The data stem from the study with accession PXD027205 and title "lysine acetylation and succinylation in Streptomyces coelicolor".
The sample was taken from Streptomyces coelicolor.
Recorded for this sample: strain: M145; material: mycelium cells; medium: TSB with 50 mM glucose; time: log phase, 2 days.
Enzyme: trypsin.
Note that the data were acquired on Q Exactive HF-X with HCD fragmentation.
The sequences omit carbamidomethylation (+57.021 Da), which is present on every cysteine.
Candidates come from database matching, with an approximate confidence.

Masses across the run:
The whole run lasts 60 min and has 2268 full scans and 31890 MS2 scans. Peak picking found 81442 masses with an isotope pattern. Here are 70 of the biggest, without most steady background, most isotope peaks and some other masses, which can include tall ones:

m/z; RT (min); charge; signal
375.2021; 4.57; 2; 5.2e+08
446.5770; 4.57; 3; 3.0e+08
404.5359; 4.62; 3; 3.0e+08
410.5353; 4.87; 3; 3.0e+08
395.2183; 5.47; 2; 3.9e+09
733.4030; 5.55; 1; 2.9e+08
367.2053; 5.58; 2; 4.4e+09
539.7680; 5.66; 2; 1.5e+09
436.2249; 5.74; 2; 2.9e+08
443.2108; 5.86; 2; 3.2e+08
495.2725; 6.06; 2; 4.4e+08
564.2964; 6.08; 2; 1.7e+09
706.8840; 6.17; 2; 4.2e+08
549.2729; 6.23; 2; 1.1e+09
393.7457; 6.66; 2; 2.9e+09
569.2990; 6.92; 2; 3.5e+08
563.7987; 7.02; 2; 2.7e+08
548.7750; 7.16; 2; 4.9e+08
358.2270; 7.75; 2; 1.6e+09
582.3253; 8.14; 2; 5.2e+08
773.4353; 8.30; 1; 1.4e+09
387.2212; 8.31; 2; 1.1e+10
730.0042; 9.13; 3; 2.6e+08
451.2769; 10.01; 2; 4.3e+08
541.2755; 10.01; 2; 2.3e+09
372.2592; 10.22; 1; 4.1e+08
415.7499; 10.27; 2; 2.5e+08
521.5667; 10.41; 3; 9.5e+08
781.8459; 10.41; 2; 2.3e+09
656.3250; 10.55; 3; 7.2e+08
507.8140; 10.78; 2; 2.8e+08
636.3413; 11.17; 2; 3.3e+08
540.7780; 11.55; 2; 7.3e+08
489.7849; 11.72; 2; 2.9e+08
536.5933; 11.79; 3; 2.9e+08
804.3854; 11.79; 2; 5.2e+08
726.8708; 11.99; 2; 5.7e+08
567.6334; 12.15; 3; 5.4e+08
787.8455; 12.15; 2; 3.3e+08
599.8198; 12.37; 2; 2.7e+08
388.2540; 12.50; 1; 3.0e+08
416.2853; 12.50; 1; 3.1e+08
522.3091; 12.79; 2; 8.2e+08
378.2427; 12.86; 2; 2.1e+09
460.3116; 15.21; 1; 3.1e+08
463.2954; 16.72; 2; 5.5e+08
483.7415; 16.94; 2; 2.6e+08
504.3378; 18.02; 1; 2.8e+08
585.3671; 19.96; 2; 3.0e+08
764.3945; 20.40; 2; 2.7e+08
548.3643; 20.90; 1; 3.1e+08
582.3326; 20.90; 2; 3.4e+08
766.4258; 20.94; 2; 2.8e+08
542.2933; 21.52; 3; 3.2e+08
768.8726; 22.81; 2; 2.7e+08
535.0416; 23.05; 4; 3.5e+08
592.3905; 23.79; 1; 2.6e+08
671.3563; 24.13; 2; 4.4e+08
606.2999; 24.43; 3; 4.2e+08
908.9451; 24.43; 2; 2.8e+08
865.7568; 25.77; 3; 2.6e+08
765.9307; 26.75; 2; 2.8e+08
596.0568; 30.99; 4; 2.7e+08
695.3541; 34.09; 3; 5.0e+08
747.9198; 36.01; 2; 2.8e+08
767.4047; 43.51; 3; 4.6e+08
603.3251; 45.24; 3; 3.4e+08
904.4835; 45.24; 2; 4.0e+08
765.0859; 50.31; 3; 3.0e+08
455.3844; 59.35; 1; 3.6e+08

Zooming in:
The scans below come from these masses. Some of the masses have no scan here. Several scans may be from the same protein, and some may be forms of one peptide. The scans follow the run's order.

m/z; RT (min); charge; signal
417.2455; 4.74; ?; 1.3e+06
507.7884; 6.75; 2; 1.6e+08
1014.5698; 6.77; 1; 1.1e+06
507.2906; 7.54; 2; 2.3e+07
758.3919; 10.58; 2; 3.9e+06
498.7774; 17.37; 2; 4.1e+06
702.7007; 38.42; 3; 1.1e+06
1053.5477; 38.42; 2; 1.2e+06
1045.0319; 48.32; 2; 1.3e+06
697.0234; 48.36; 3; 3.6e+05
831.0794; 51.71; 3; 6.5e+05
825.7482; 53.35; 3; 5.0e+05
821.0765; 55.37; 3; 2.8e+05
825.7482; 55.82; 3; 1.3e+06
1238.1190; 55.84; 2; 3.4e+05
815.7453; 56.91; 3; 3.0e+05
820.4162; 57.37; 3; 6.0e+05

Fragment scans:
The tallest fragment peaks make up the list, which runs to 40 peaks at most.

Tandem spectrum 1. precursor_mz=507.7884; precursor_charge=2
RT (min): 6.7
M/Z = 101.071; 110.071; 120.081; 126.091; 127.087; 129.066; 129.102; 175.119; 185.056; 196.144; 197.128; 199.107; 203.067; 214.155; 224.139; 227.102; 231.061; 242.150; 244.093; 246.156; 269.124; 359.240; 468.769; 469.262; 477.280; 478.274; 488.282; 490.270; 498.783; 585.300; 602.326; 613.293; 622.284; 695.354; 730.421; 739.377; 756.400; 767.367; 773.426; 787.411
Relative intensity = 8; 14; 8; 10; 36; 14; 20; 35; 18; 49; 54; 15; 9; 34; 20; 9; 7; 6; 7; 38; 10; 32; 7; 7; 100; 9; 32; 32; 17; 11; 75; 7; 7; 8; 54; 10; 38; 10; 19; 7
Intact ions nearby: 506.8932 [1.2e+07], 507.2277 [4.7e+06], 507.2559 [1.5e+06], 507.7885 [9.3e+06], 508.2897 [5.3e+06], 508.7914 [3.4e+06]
ID: QIK[+43.0058]NEIAR [highly likely]
Protein: Pyridoxal 5'-phosphate synthase subunit PdxS (pdxS, Q9L286)
Matched peaks:
y1: 175.119
y2: 246.156
y3: 359.240
y4: 488.282
y5: 602.326
y6: 773.426
b2: 242.150
y5-NH3: 585.300
y6-NH3: 756.400
b2-H2O: 224.139
a1: 101.071
a2: 214.155
p-H2O^2+: 498.783
int NE: 244.093

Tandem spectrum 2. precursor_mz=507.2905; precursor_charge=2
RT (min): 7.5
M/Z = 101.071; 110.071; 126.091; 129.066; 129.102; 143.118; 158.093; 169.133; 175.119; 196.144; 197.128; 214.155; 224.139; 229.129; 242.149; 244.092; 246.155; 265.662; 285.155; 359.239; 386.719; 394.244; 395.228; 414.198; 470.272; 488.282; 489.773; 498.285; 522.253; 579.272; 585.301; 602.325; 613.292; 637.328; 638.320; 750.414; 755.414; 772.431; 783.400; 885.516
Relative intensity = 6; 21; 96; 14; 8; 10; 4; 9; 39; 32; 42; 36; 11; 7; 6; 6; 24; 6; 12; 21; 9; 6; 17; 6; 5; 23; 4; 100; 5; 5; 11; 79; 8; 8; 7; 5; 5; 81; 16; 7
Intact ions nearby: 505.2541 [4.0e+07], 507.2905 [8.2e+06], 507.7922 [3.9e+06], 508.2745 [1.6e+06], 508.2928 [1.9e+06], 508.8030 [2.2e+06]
Against scan 1, the neutral mass is about 1.00 Da lighter. The peaks in common include that scan's b2, y1, y2, y3, y4 and y5. Shifted by that mass: scan 1's y6 to 772.431.
ID: QIK[+42.0106]NEIAR [almost certain]
Protein: Pyridoxal 5'-phosphate synthase subunit PdxS (pdxS, Q9L286)
Matched peaks:
y1: 175.119
y2: 246.155
y3: 359.239
y4: 488.282
y5: 602.325
y6: 772.431
y6^2+: 386.719
y7: 885.516
b2: 242.149
y1-NH3: 158.093
y2-NH3: 229.129
y4-H2O: 470.272
y5-NH3: 585.301
b2-H2O: 224.139
b3-H2O: 394.244
b3-NH3: 395.228
b5-H2O: 637.328
b5-NH3: 638.320
b6-H2O: 750.414
a1: 101.071
a2: 214.155
p-H2O^2+: 498.285
int NE: 244.092
int K[+42.0106]N: 285.155
int K[+42.0106]NE: 414.198
imm(K(ac)-NH3): 126.091
imm(K(ac)): 143.118

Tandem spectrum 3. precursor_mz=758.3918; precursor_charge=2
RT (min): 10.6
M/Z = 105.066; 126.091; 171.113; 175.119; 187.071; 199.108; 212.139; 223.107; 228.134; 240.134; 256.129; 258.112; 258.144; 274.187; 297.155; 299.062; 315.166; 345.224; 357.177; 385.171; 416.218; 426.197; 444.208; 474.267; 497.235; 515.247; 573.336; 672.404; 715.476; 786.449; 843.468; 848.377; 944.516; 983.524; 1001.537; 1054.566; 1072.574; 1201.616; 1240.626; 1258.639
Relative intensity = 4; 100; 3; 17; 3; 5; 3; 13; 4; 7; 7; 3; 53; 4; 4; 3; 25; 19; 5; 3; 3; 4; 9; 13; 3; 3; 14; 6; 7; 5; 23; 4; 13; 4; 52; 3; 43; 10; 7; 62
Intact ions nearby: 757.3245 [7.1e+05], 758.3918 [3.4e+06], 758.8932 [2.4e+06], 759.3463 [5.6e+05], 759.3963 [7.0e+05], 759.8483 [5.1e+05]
ID: SK[+42.0106]GEAGTGNVVEAVR [almost certain]
Protein: Pyridoxal 5'-phosphate synthase subunit PdxS (pdxS, Q9L286)
Matched peaks:
y1: 175.119
y2: 274.187
y3: 345.224
y4: 474.267
y5: 573.336
y6: 672.404
y7: 786.449
y8: 843.468
y9: 944.516
y10: 1001.537
y11: 1072.574
y12: 1201.616
y13: 1258.639
b2: 258.144
b3: 315.166
b4: 444.208
b5: 515.247
y10-H2O: 983.524
y11-H2O: 1054.566
y13-H2O: 1240.626
b2-H2O: 240.134
b3-H2O: 297.155
b4-H2O: 426.197
b5-H2O: 497.235
int AV: 171.113
int GE: 187.071
int K[+42.0106]G: 228.134
int K[+42.0106]GE: 357.177
imm(K(ac)-NH3): 126.091

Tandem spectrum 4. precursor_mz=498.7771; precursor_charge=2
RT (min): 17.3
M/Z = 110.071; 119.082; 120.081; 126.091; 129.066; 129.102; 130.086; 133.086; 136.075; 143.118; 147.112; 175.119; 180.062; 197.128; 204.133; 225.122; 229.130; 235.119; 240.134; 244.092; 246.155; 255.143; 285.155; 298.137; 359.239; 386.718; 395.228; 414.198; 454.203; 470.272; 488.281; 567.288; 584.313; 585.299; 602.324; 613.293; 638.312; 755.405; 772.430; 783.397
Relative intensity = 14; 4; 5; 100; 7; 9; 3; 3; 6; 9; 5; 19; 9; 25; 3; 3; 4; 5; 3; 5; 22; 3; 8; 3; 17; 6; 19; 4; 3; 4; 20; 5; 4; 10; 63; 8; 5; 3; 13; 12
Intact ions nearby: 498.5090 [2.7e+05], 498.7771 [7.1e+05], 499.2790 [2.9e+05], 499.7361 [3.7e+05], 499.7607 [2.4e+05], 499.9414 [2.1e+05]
Against scan 2, this peptide measures about 17.03 Da lighter. The peaks in common include scan 2's y1, y2, y3, y4, y5, y6 and y6^2+. Moved by the same mass: that scan's b2 to 225.122.
ID: [-17.0265]-QIK[+42.0106]NEIAR [almost certain]
Protein: Pyridoxal 5'-phosphate synthase subunit PdxS (pdxS, Q9L286)
Matched peaks:
y1: 175.119
y2: 246.155
y3: 359.239
y4: 488.281
y5: 602.324
y6: 772.430
y6^2+: 386.718
b2: 225.122
b3: 395.228
b5: 638.312
y2-NH3: 229.130
y4-H2O: 470.272
y5-H2O: 584.313
y5-NH3: 585.299
y6-NH3: 755.405
a2: 197.128
int NE: 244.092
int K[+42.0106]N: 285.155
int K[+42.0106]NE: 414.198
imm(K(ac)-NH3): 126.091
imm(K(ac)): 143.118

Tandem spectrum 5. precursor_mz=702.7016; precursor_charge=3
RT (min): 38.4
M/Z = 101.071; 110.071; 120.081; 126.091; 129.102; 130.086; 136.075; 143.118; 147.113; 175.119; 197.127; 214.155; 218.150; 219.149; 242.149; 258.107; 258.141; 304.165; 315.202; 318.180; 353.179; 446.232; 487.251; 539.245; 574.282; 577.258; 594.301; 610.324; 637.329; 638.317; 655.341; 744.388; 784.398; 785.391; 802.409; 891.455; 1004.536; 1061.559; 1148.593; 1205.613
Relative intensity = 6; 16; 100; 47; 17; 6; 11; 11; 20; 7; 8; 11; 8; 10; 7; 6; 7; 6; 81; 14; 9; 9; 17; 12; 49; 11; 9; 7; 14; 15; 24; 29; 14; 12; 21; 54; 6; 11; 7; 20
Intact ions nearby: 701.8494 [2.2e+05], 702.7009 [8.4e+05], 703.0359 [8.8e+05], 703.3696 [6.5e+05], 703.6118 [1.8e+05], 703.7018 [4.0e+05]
ID: QLGAEGVFVGSGIFK[+42.0106]SGDPAK [almost certain]
Protein: Pyridoxal 5'-phosphate synthase subunit PdxS (pdxS, Q9L286)
Matched peaks:
y1: 147.113
y2: 218.150
y3: 315.202
y5: 487.251
y6: 574.282
y7: 744.388
y8: 891.455
y8^2+: 446.232
y9: 1004.536
y10: 1061.559
y11: 1148.593
y12: 1205.613
b2: 242.149
b7: 655.341
b8: 802.409
y1-H2O: 129.102
y1-NH3: 130.086
y12-H2O^2+: 594.301
b4-NH3: 353.179
b6-NH3: 539.245
b7-H2O: 637.329
b7-NH3: 638.317
b8-H2O: 784.398
a1: 101.071
a2: 214.155
int GAE: 258.107
int GVF: 304.165
int FK[+42.0106]: 318.180
imm(F): 120.081
imm(K(ac)-NH3): 126.091
imm(K(ac)): 143.118

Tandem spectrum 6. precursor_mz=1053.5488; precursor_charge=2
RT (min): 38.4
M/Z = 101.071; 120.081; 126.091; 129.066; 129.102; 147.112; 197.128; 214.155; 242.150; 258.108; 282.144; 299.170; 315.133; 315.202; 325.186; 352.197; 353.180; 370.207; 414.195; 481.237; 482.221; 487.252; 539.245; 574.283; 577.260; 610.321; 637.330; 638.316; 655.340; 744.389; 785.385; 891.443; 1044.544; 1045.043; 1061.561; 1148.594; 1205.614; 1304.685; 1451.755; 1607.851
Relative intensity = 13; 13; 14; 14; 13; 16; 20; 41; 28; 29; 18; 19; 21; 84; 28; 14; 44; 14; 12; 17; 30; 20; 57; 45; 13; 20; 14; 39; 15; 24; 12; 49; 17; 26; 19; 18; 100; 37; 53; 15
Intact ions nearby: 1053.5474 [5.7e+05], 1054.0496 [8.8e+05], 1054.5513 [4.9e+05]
Same neutral mass as scan 5, at another charge and at about the same time. Recurring here: scan 5's y1, y3, y5, y6, y7, y10, y11 and y12.
ID: QLGAEGVFVGSGIFK[+42.0106]SGDPAK [almost certain]
Protein: Pyridoxal 5'-phosphate synthase subunit PdxS (pdxS, Q9L286)
Matched peaks:
y1: 147.112
y3: 315.202
y5: 487.252
y6: 574.283
y7: 744.389
y10: 1061.561
y11: 1148.594
y12: 1205.614
y13: 1304.685
y14: 1451.755
y16: 1607.851
b2: 242.150
b3: 299.170
b4: 370.207
b7: 655.340
y1-H2O: 129.102
b3-NH3: 282.144
b4-H2O: 352.197
b4-NH3: 353.180
b5-H2O: 481.237
b5-NH3: 482.221
b6-NH3: 539.245
b7-H2O: 637.330
b7-NH3: 638.316
b8-NH3: 785.385
a1: 101.071
a2: 214.155
p-H2O^2+: 1044.544
p-NH3^2+: 1045.043
int GA: 129.066
int GAE: 258.108
imm(F): 120.081
imm(K(ac)-NH3): 126.091

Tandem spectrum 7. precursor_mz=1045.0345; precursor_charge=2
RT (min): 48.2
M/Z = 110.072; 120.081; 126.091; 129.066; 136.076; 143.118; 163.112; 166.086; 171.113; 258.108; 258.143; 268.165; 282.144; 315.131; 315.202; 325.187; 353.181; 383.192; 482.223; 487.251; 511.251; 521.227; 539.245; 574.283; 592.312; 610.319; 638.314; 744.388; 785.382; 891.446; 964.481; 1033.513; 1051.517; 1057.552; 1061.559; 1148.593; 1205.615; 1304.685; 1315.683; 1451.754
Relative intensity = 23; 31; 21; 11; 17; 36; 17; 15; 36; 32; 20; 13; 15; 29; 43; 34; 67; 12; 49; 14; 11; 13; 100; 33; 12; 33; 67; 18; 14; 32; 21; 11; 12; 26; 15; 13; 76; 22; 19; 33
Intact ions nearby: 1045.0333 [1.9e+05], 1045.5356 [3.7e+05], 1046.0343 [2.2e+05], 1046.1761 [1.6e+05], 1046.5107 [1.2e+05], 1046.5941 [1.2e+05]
Against scan 5, this peptide measures about 17.03 Da lighter. Recurring here: that scan's y3, y5, y6, y7, y10, y11 and y12. Moved by the same mass: scan 5's b7 to 638.314, b8 to 785.382.
ID: [-17.0265]-QLGAEGVFVGSGIFK[+42.0106]SGDPAK [almost certain]
Protein: Pyridoxal 5'-phosphate synthase subunit PdxS (pdxS, Q9L286)
Matched peaks:
y3: 315.202
y5: 487.251
y6: 574.283
y7: 744.388
y10: 1061.559
y11: 1148.593
y12: 1205.615
y13: 1304.685
y14: 1451.754
b3: 282.144
b4: 353.181
b5: 482.223
b6: 539.245
b7: 638.314
b8: 785.382
a4: 325.187
a6: 511.251
a7: 610.319
int GA: 129.066
int LG: 171.113
int GAE: 258.108
int K[+42.0106]S: 258.143
int GAEG: 315.131
imm(F): 120.081
imm(K(ac)-NH3): 126.091
imm(K(ac)): 143.118

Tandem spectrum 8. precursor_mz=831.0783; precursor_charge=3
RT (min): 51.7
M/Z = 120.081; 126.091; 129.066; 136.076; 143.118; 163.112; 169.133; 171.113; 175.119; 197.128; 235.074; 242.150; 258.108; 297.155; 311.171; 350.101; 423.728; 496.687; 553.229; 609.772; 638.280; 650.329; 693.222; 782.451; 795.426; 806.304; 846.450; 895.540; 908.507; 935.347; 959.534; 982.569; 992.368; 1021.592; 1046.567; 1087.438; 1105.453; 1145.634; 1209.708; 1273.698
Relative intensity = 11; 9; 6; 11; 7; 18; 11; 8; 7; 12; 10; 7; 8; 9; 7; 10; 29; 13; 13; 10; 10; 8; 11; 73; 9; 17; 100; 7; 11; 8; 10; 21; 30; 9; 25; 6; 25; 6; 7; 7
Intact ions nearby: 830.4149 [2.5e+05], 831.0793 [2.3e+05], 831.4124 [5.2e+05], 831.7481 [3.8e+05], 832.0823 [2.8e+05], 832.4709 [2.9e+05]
ID: M[+15.9949]SDPDMIEGIIGAVSIPVM[+15.9949]AK[+42.0106]SR [almost certain]
Protein: Pyridoxal 5'-phosphate synthase subunit PdxS (pdxS, Q9L286)
Matched peaks:
y1: 175.119
y5: 650.329
y7: 846.450
y7^2+: 423.728
y8: 959.534
y9: 1046.567
y10: 1145.634
y12: 1273.698
b2: 235.074
b3: 350.101
b6: 693.222
b7: 806.304
b8: 935.347
b9: 992.368
b10: 1105.453
y7-CH4SO: 782.451
y8-CH4SO: 895.540
y9-CH4SO: 982.569
b10-H2O: 1087.438
int GA: 129.066
int PV-CO: 169.133
int GI: 171.113
int PV: 197.128
int AK[+42.0106]: 242.150
imm(K(ac)-NH3): 126.091
imm(K(ac)): 143.118

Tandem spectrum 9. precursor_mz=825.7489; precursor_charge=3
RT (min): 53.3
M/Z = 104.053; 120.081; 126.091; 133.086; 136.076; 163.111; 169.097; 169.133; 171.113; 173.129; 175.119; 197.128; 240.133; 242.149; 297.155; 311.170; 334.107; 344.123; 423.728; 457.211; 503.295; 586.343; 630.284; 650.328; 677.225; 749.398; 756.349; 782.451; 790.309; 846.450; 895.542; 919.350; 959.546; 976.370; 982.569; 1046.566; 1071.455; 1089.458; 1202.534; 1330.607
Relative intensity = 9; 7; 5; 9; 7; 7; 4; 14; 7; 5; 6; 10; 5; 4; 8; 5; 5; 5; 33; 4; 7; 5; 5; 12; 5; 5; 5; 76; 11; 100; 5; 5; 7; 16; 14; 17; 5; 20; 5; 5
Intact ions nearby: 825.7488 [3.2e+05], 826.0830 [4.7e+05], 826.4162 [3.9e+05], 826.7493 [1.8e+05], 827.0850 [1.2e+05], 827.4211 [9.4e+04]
Against scan 8, the neutral mass is about 15.99 Da lighter. Recurring here: scan 8's y1, y5, y7, y7^2+, y8 and y9. Shifted by that mass: scan 8's b3 to 334.107, b6 to 677.225, b7 to 790.309, b8 to 919.350, b9 to 976.370.
ID: MSDPDMIEGIIGAVSIPVM[+15.9949]AK[+42.0106]SR [almost certain]
Protein: Pyridoxal 5'-phosphate synthase subunit PdxS (pdxS, Q9L286)
Matched peaks:
y1: 175.119
y4: 503.295
y5: 650.328
y6: 749.398
y7: 846.450
y7^2+: 423.728
y8: 959.546
y9: 1046.566
b3: 334.107
b6: 677.225
b7: 790.309
b8: 919.350
b9: 976.370
b10: 1089.458
b11: 1202.534
b13: 1330.607
y7-CH4SO: 782.451
y9-CH4SO: 982.569
b10-H2O: 1071.455
int PV-CO: 169.133
int GI: 171.113
int PV: 197.128
int AK[+42.0106]: 242.149
int PDMI: 457.211
imm(M): 104.053
imm(K(ac)-NH3): 126.091

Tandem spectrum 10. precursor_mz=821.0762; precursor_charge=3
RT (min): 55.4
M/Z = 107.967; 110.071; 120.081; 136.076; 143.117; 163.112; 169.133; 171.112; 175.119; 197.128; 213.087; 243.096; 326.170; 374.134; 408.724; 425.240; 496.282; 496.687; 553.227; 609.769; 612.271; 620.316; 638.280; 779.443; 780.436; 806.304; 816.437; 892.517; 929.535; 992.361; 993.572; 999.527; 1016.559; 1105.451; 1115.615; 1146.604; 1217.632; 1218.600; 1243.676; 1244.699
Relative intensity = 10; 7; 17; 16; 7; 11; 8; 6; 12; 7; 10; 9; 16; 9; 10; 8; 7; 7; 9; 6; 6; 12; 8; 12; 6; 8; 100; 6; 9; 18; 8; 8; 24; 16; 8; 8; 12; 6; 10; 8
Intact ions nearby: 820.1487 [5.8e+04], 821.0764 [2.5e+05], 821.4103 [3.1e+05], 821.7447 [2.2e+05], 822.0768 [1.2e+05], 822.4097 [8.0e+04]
ID: M[+15.9949]SDPDMIEGIIGAVSIPVMAK[+27.9949]SR [less likely] or MSDPDM[+15.9949]IEGIIGAVSIPVMAK[+27.9949]SR [less likely]
These differ only in where the modification sits.
Protein: Pyridoxal 5'-phosphate synthase subunit PdxS (pdxS, Q9L286), if the peptide is right
Matched peaks (best match):
y1: 175.119
y5: 620.316
y7: 816.437
y7^2+: 408.724
y8: 929.535
y9: 1016.559
y10: 1115.615
y12: 1243.676
b7: 806.304
b9: 992.361
b10: 1105.451
y9-NH3: 999.527
int GI-CO: 143.117
int PV-CO: 169.133
int GI: 171.112
int PV: 197.128
int DP: 213.087

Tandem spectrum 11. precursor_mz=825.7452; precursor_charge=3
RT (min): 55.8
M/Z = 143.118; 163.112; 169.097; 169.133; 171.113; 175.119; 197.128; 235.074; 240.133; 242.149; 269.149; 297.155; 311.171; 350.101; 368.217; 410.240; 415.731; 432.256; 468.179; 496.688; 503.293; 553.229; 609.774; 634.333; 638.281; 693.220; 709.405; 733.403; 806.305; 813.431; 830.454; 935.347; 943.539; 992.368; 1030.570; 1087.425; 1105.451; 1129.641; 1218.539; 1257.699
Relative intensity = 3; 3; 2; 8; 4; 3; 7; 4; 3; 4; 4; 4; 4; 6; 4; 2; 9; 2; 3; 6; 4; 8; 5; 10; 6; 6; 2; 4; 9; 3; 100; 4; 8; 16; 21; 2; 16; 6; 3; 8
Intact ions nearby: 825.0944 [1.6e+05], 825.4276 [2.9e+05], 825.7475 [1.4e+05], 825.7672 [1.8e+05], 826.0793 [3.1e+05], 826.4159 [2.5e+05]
Compared with scan 8, the neutral mass is about 16.00 Da lighter. Recurring here: scan 8's b2, b3, b6, b7, b8, b9, b10 and y1. Moved by the same mass, divided by the ion's charge: scan 8's y5 to 634.333, y7 to 830.454, y7^2+ to 415.731, y8 to 943.539, y9 to 1030.570.
ID: M[+15.9949]SDPDMIEGIIGAVSIPVMAK[+42.0106]SR [almost certain]
Protein: Pyridoxal 5'-phosphate synthase subunit PdxS (pdxS, Q9L286)
Matched peaks:
y1: 175.119
y3: 432.256
y4: 503.293
y5: 634.333
y6: 733.403
y7: 830.454
y7^2+: 415.731
y8: 943.539
y9: 1030.570
y10: 1129.641
y12: 1257.699
b2: 235.074
b3: 350.101
b6: 693.220
b7: 806.305
b8: 935.347
b9: 992.368
b10: 1105.451
b11: 1218.539
y7-NH3: 813.431
int PV-CO: 169.133
int GI: 171.113
int PV: 197.128
int AK[+42.0106]: 242.149
imm(K(ac)): 143.118

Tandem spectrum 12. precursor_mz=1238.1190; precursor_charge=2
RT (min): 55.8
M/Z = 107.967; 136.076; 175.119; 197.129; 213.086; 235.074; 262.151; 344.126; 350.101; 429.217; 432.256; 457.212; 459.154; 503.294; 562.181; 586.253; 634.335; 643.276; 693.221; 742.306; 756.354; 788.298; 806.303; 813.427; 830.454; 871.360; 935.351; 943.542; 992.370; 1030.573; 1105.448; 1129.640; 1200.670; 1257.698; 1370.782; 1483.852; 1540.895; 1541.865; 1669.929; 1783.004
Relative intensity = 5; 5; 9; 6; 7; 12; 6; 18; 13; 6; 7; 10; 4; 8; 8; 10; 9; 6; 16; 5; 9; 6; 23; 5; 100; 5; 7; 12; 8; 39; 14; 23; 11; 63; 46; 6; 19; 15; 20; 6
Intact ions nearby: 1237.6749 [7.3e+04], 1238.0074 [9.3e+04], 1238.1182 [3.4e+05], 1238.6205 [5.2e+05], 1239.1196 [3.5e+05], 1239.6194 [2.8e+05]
Same neutral mass as scan 11, at another charge and at about the same time. The peaks in common include scan 11's y3, y4, y5, y7, y8, y9, y10 and y12.
ID: M[+15.9949]SDPDMIEGIIGAVSIPVMAK[+42.0106]SR [almost certain]
Protein: Pyridoxal 5'-phosphate synthase subunit PdxS (pdxS, Q9L286)
Matched peaks:
y1: 175.119
y2: 262.151
y3: 432.256
y4: 503.294
y5: 634.335
y7: 830.454
y8: 943.542
y9: 1030.573
y10: 1129.640
y11: 1200.670
y12: 1257.698
y13: 1370.782
y14: 1483.852
y15: 1540.895
y16: 1669.929
y17: 1783.004
b2: 235.074
b3: 350.101
b5: 562.181
b6: 693.221
b7: 806.303
b8: 935.351
b9: 992.370
b10: 1105.448
y7-NH3: 813.427
b7-CH4SO: 742.306
b7-H2O: 788.298
int PV: 197.129
int DP: 213.086
int PDM: 344.126
int PDMI: 457.212
int DPDM: 459.154
int PDMIE: 586.253
int PDMIEG: 643.276

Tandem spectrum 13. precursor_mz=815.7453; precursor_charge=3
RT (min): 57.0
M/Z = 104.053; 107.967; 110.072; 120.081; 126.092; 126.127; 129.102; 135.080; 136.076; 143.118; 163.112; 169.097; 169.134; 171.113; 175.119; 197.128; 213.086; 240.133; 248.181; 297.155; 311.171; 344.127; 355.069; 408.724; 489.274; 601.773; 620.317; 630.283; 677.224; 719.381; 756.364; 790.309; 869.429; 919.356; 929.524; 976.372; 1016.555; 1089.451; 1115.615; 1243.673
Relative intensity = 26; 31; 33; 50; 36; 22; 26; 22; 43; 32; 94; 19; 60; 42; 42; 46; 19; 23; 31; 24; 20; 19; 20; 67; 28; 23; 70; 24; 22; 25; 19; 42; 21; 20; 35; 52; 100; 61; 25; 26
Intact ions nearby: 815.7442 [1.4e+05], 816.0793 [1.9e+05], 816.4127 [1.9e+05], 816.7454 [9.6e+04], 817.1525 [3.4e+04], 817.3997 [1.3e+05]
Against scan 9, the neutral mass is about 30.01 Da lighter. Recurring here: scan 9's b6, b7, b8, b9, b10 and y1. Moved by the same mass, divided by the ion's charge: that scan's y5 to 620.317, y6 to 719.381, y7^2+ to 408.724, y8 to 929.524, y9 to 1016.555.
ID: MSDPDMIEGIIGAVSIPVMAK[+27.9949]SR [highly likely]
Protein: Pyridoxal 5'-phosphate synthase subunit PdxS (pdxS, Q9L286)
Matched peaks:
y1: 175.119
y4: 489.274
y5: 620.317
y6: 719.381
y7^2+: 408.724
y8: 929.524
y9: 1016.555
y10: 1115.615
y12: 1243.673
b6: 677.224
b7: 790.309
b8: 919.356
b9: 976.372
b10: 1089.451
int GI-CO: 143.118
int PV-CO: 169.134
int GI: 171.113
int PV: 197.128
int DP: 213.086
int PDM: 344.127
imm(M): 104.053

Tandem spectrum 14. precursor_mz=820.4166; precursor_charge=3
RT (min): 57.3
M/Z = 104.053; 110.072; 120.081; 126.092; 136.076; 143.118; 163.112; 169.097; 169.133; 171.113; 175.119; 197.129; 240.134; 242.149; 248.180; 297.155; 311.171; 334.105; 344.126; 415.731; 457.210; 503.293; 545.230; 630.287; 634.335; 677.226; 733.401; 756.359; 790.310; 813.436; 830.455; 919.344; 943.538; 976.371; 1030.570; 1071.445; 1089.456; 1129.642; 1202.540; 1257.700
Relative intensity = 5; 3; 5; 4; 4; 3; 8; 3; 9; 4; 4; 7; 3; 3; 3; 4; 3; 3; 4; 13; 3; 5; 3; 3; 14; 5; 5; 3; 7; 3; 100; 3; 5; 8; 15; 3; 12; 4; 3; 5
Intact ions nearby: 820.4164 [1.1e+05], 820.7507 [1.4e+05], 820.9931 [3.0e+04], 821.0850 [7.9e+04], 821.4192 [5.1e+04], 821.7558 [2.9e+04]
Relative to scan 11, the neutral mass is about 15.99 Da lighter. The peaks in common include scan 11's y5, y6, y7, y7^2+, y8, y9, y10 and y12. Moved by the same mass: that scan's b3 to 334.105, b6 to 677.226, b7 to 790.310, b8 to 919.344, b9 to 976.371.
ID: MSDPDMIEGIIGAVSIPVMAK[+42.0106]SR [almost certain]
Protein: Pyridoxal 5'-phosphate synthase subunit PdxS (pdxS, Q9L286)
Matched peaks:
y1: 175.119
y4: 503.293
y5: 634.335
y6: 733.401
y7: 830.455
y7^2+: 415.731
y8: 943.538
y9: 1030.570
y10: 1129.642
y12: 1257.700
b3: 334.105
b6: 677.226
b7: 790.310
b8: 919.344
b9: 976.371
b10: 1089.456
b11: 1202.540
b10-H2O: 1071.445
int PV-CO: 169.133
int GI: 171.113
int PV: 197.129
int AK[+42.0106]: 242.149
int PDM: 344.126
int PDMI: 457.210
imm(M): 104.053
imm(K(ac)-NH3): 126.092
imm(K(ac)): 143.118

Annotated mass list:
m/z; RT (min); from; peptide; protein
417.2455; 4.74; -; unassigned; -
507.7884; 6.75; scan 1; QIK[+43.0058]NEIAR; pdxS
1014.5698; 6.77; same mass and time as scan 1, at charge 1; QIK[+43.0058]NEIAR; pdxS
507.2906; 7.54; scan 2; QIK[+42.0106]NEIAR; pdxS
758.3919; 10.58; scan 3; SK[+42.0106]GEAGTGNVVEAVR; pdxS
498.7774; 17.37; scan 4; [-17.0265]-QIK[+42.0106]NEIAR; pdxS
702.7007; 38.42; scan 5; QLGAEGVFVGSGIFK[+42.0106]SGDPAK; pdxS
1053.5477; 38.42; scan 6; QLGAEGVFVGSGIFK[+42.0106]SGDPAK; pdxS
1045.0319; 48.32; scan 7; [-17.0265]-QLGAEGVFVGSGIFK[+42.0106]SGDPAK; pdxS
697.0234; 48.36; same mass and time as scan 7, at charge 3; [-17.0265]-QLGAEGVFVGSGIFK[+42.0106]SGDPAK; pdxS
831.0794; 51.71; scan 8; M[+15.9949]SDPDMIEGIIGAVSIPVM[+15.9949]AK[+42.0106]SR; pdxS
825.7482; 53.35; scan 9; MSDPDMIEGIIGAVSIPVM[+15.9949]AK[+42.0106]SR; pdxS
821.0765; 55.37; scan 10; M[+15.9949]SDPDMIEGIIGAVSIPVMAK[+27.9949]SR (only a guess); pdxS, if the peptide is right
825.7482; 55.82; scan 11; M[+15.9949]SDPDMIEGIIGAVSIPVMAK[+42.0106]SR; pdxS
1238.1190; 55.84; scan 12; M[+15.9949]SDPDMIEGIIGAVSIPVMAK[+42.0106]SR; pdxS
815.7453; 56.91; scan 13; MSDPDMIEGIIGAVSIPVMAK[+27.9949]SR; pdxS
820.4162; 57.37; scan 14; MSDPDMIEGIIGAVSIPVMAK[+42.0106]SR; pdxS

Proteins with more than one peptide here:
- Scans 1, 2, 3, 4, 5, 6, 7, 8, 9, 11, 12, 13 and 14: 4 peptides of Pyridoxal 5'-phosphate synthase subunit PdxS (pdxS, Q9L286). These scans cover residues 70-92, 157-171, 175-182 and 235-255 of its 303 residues. Scan 10 may belong here too.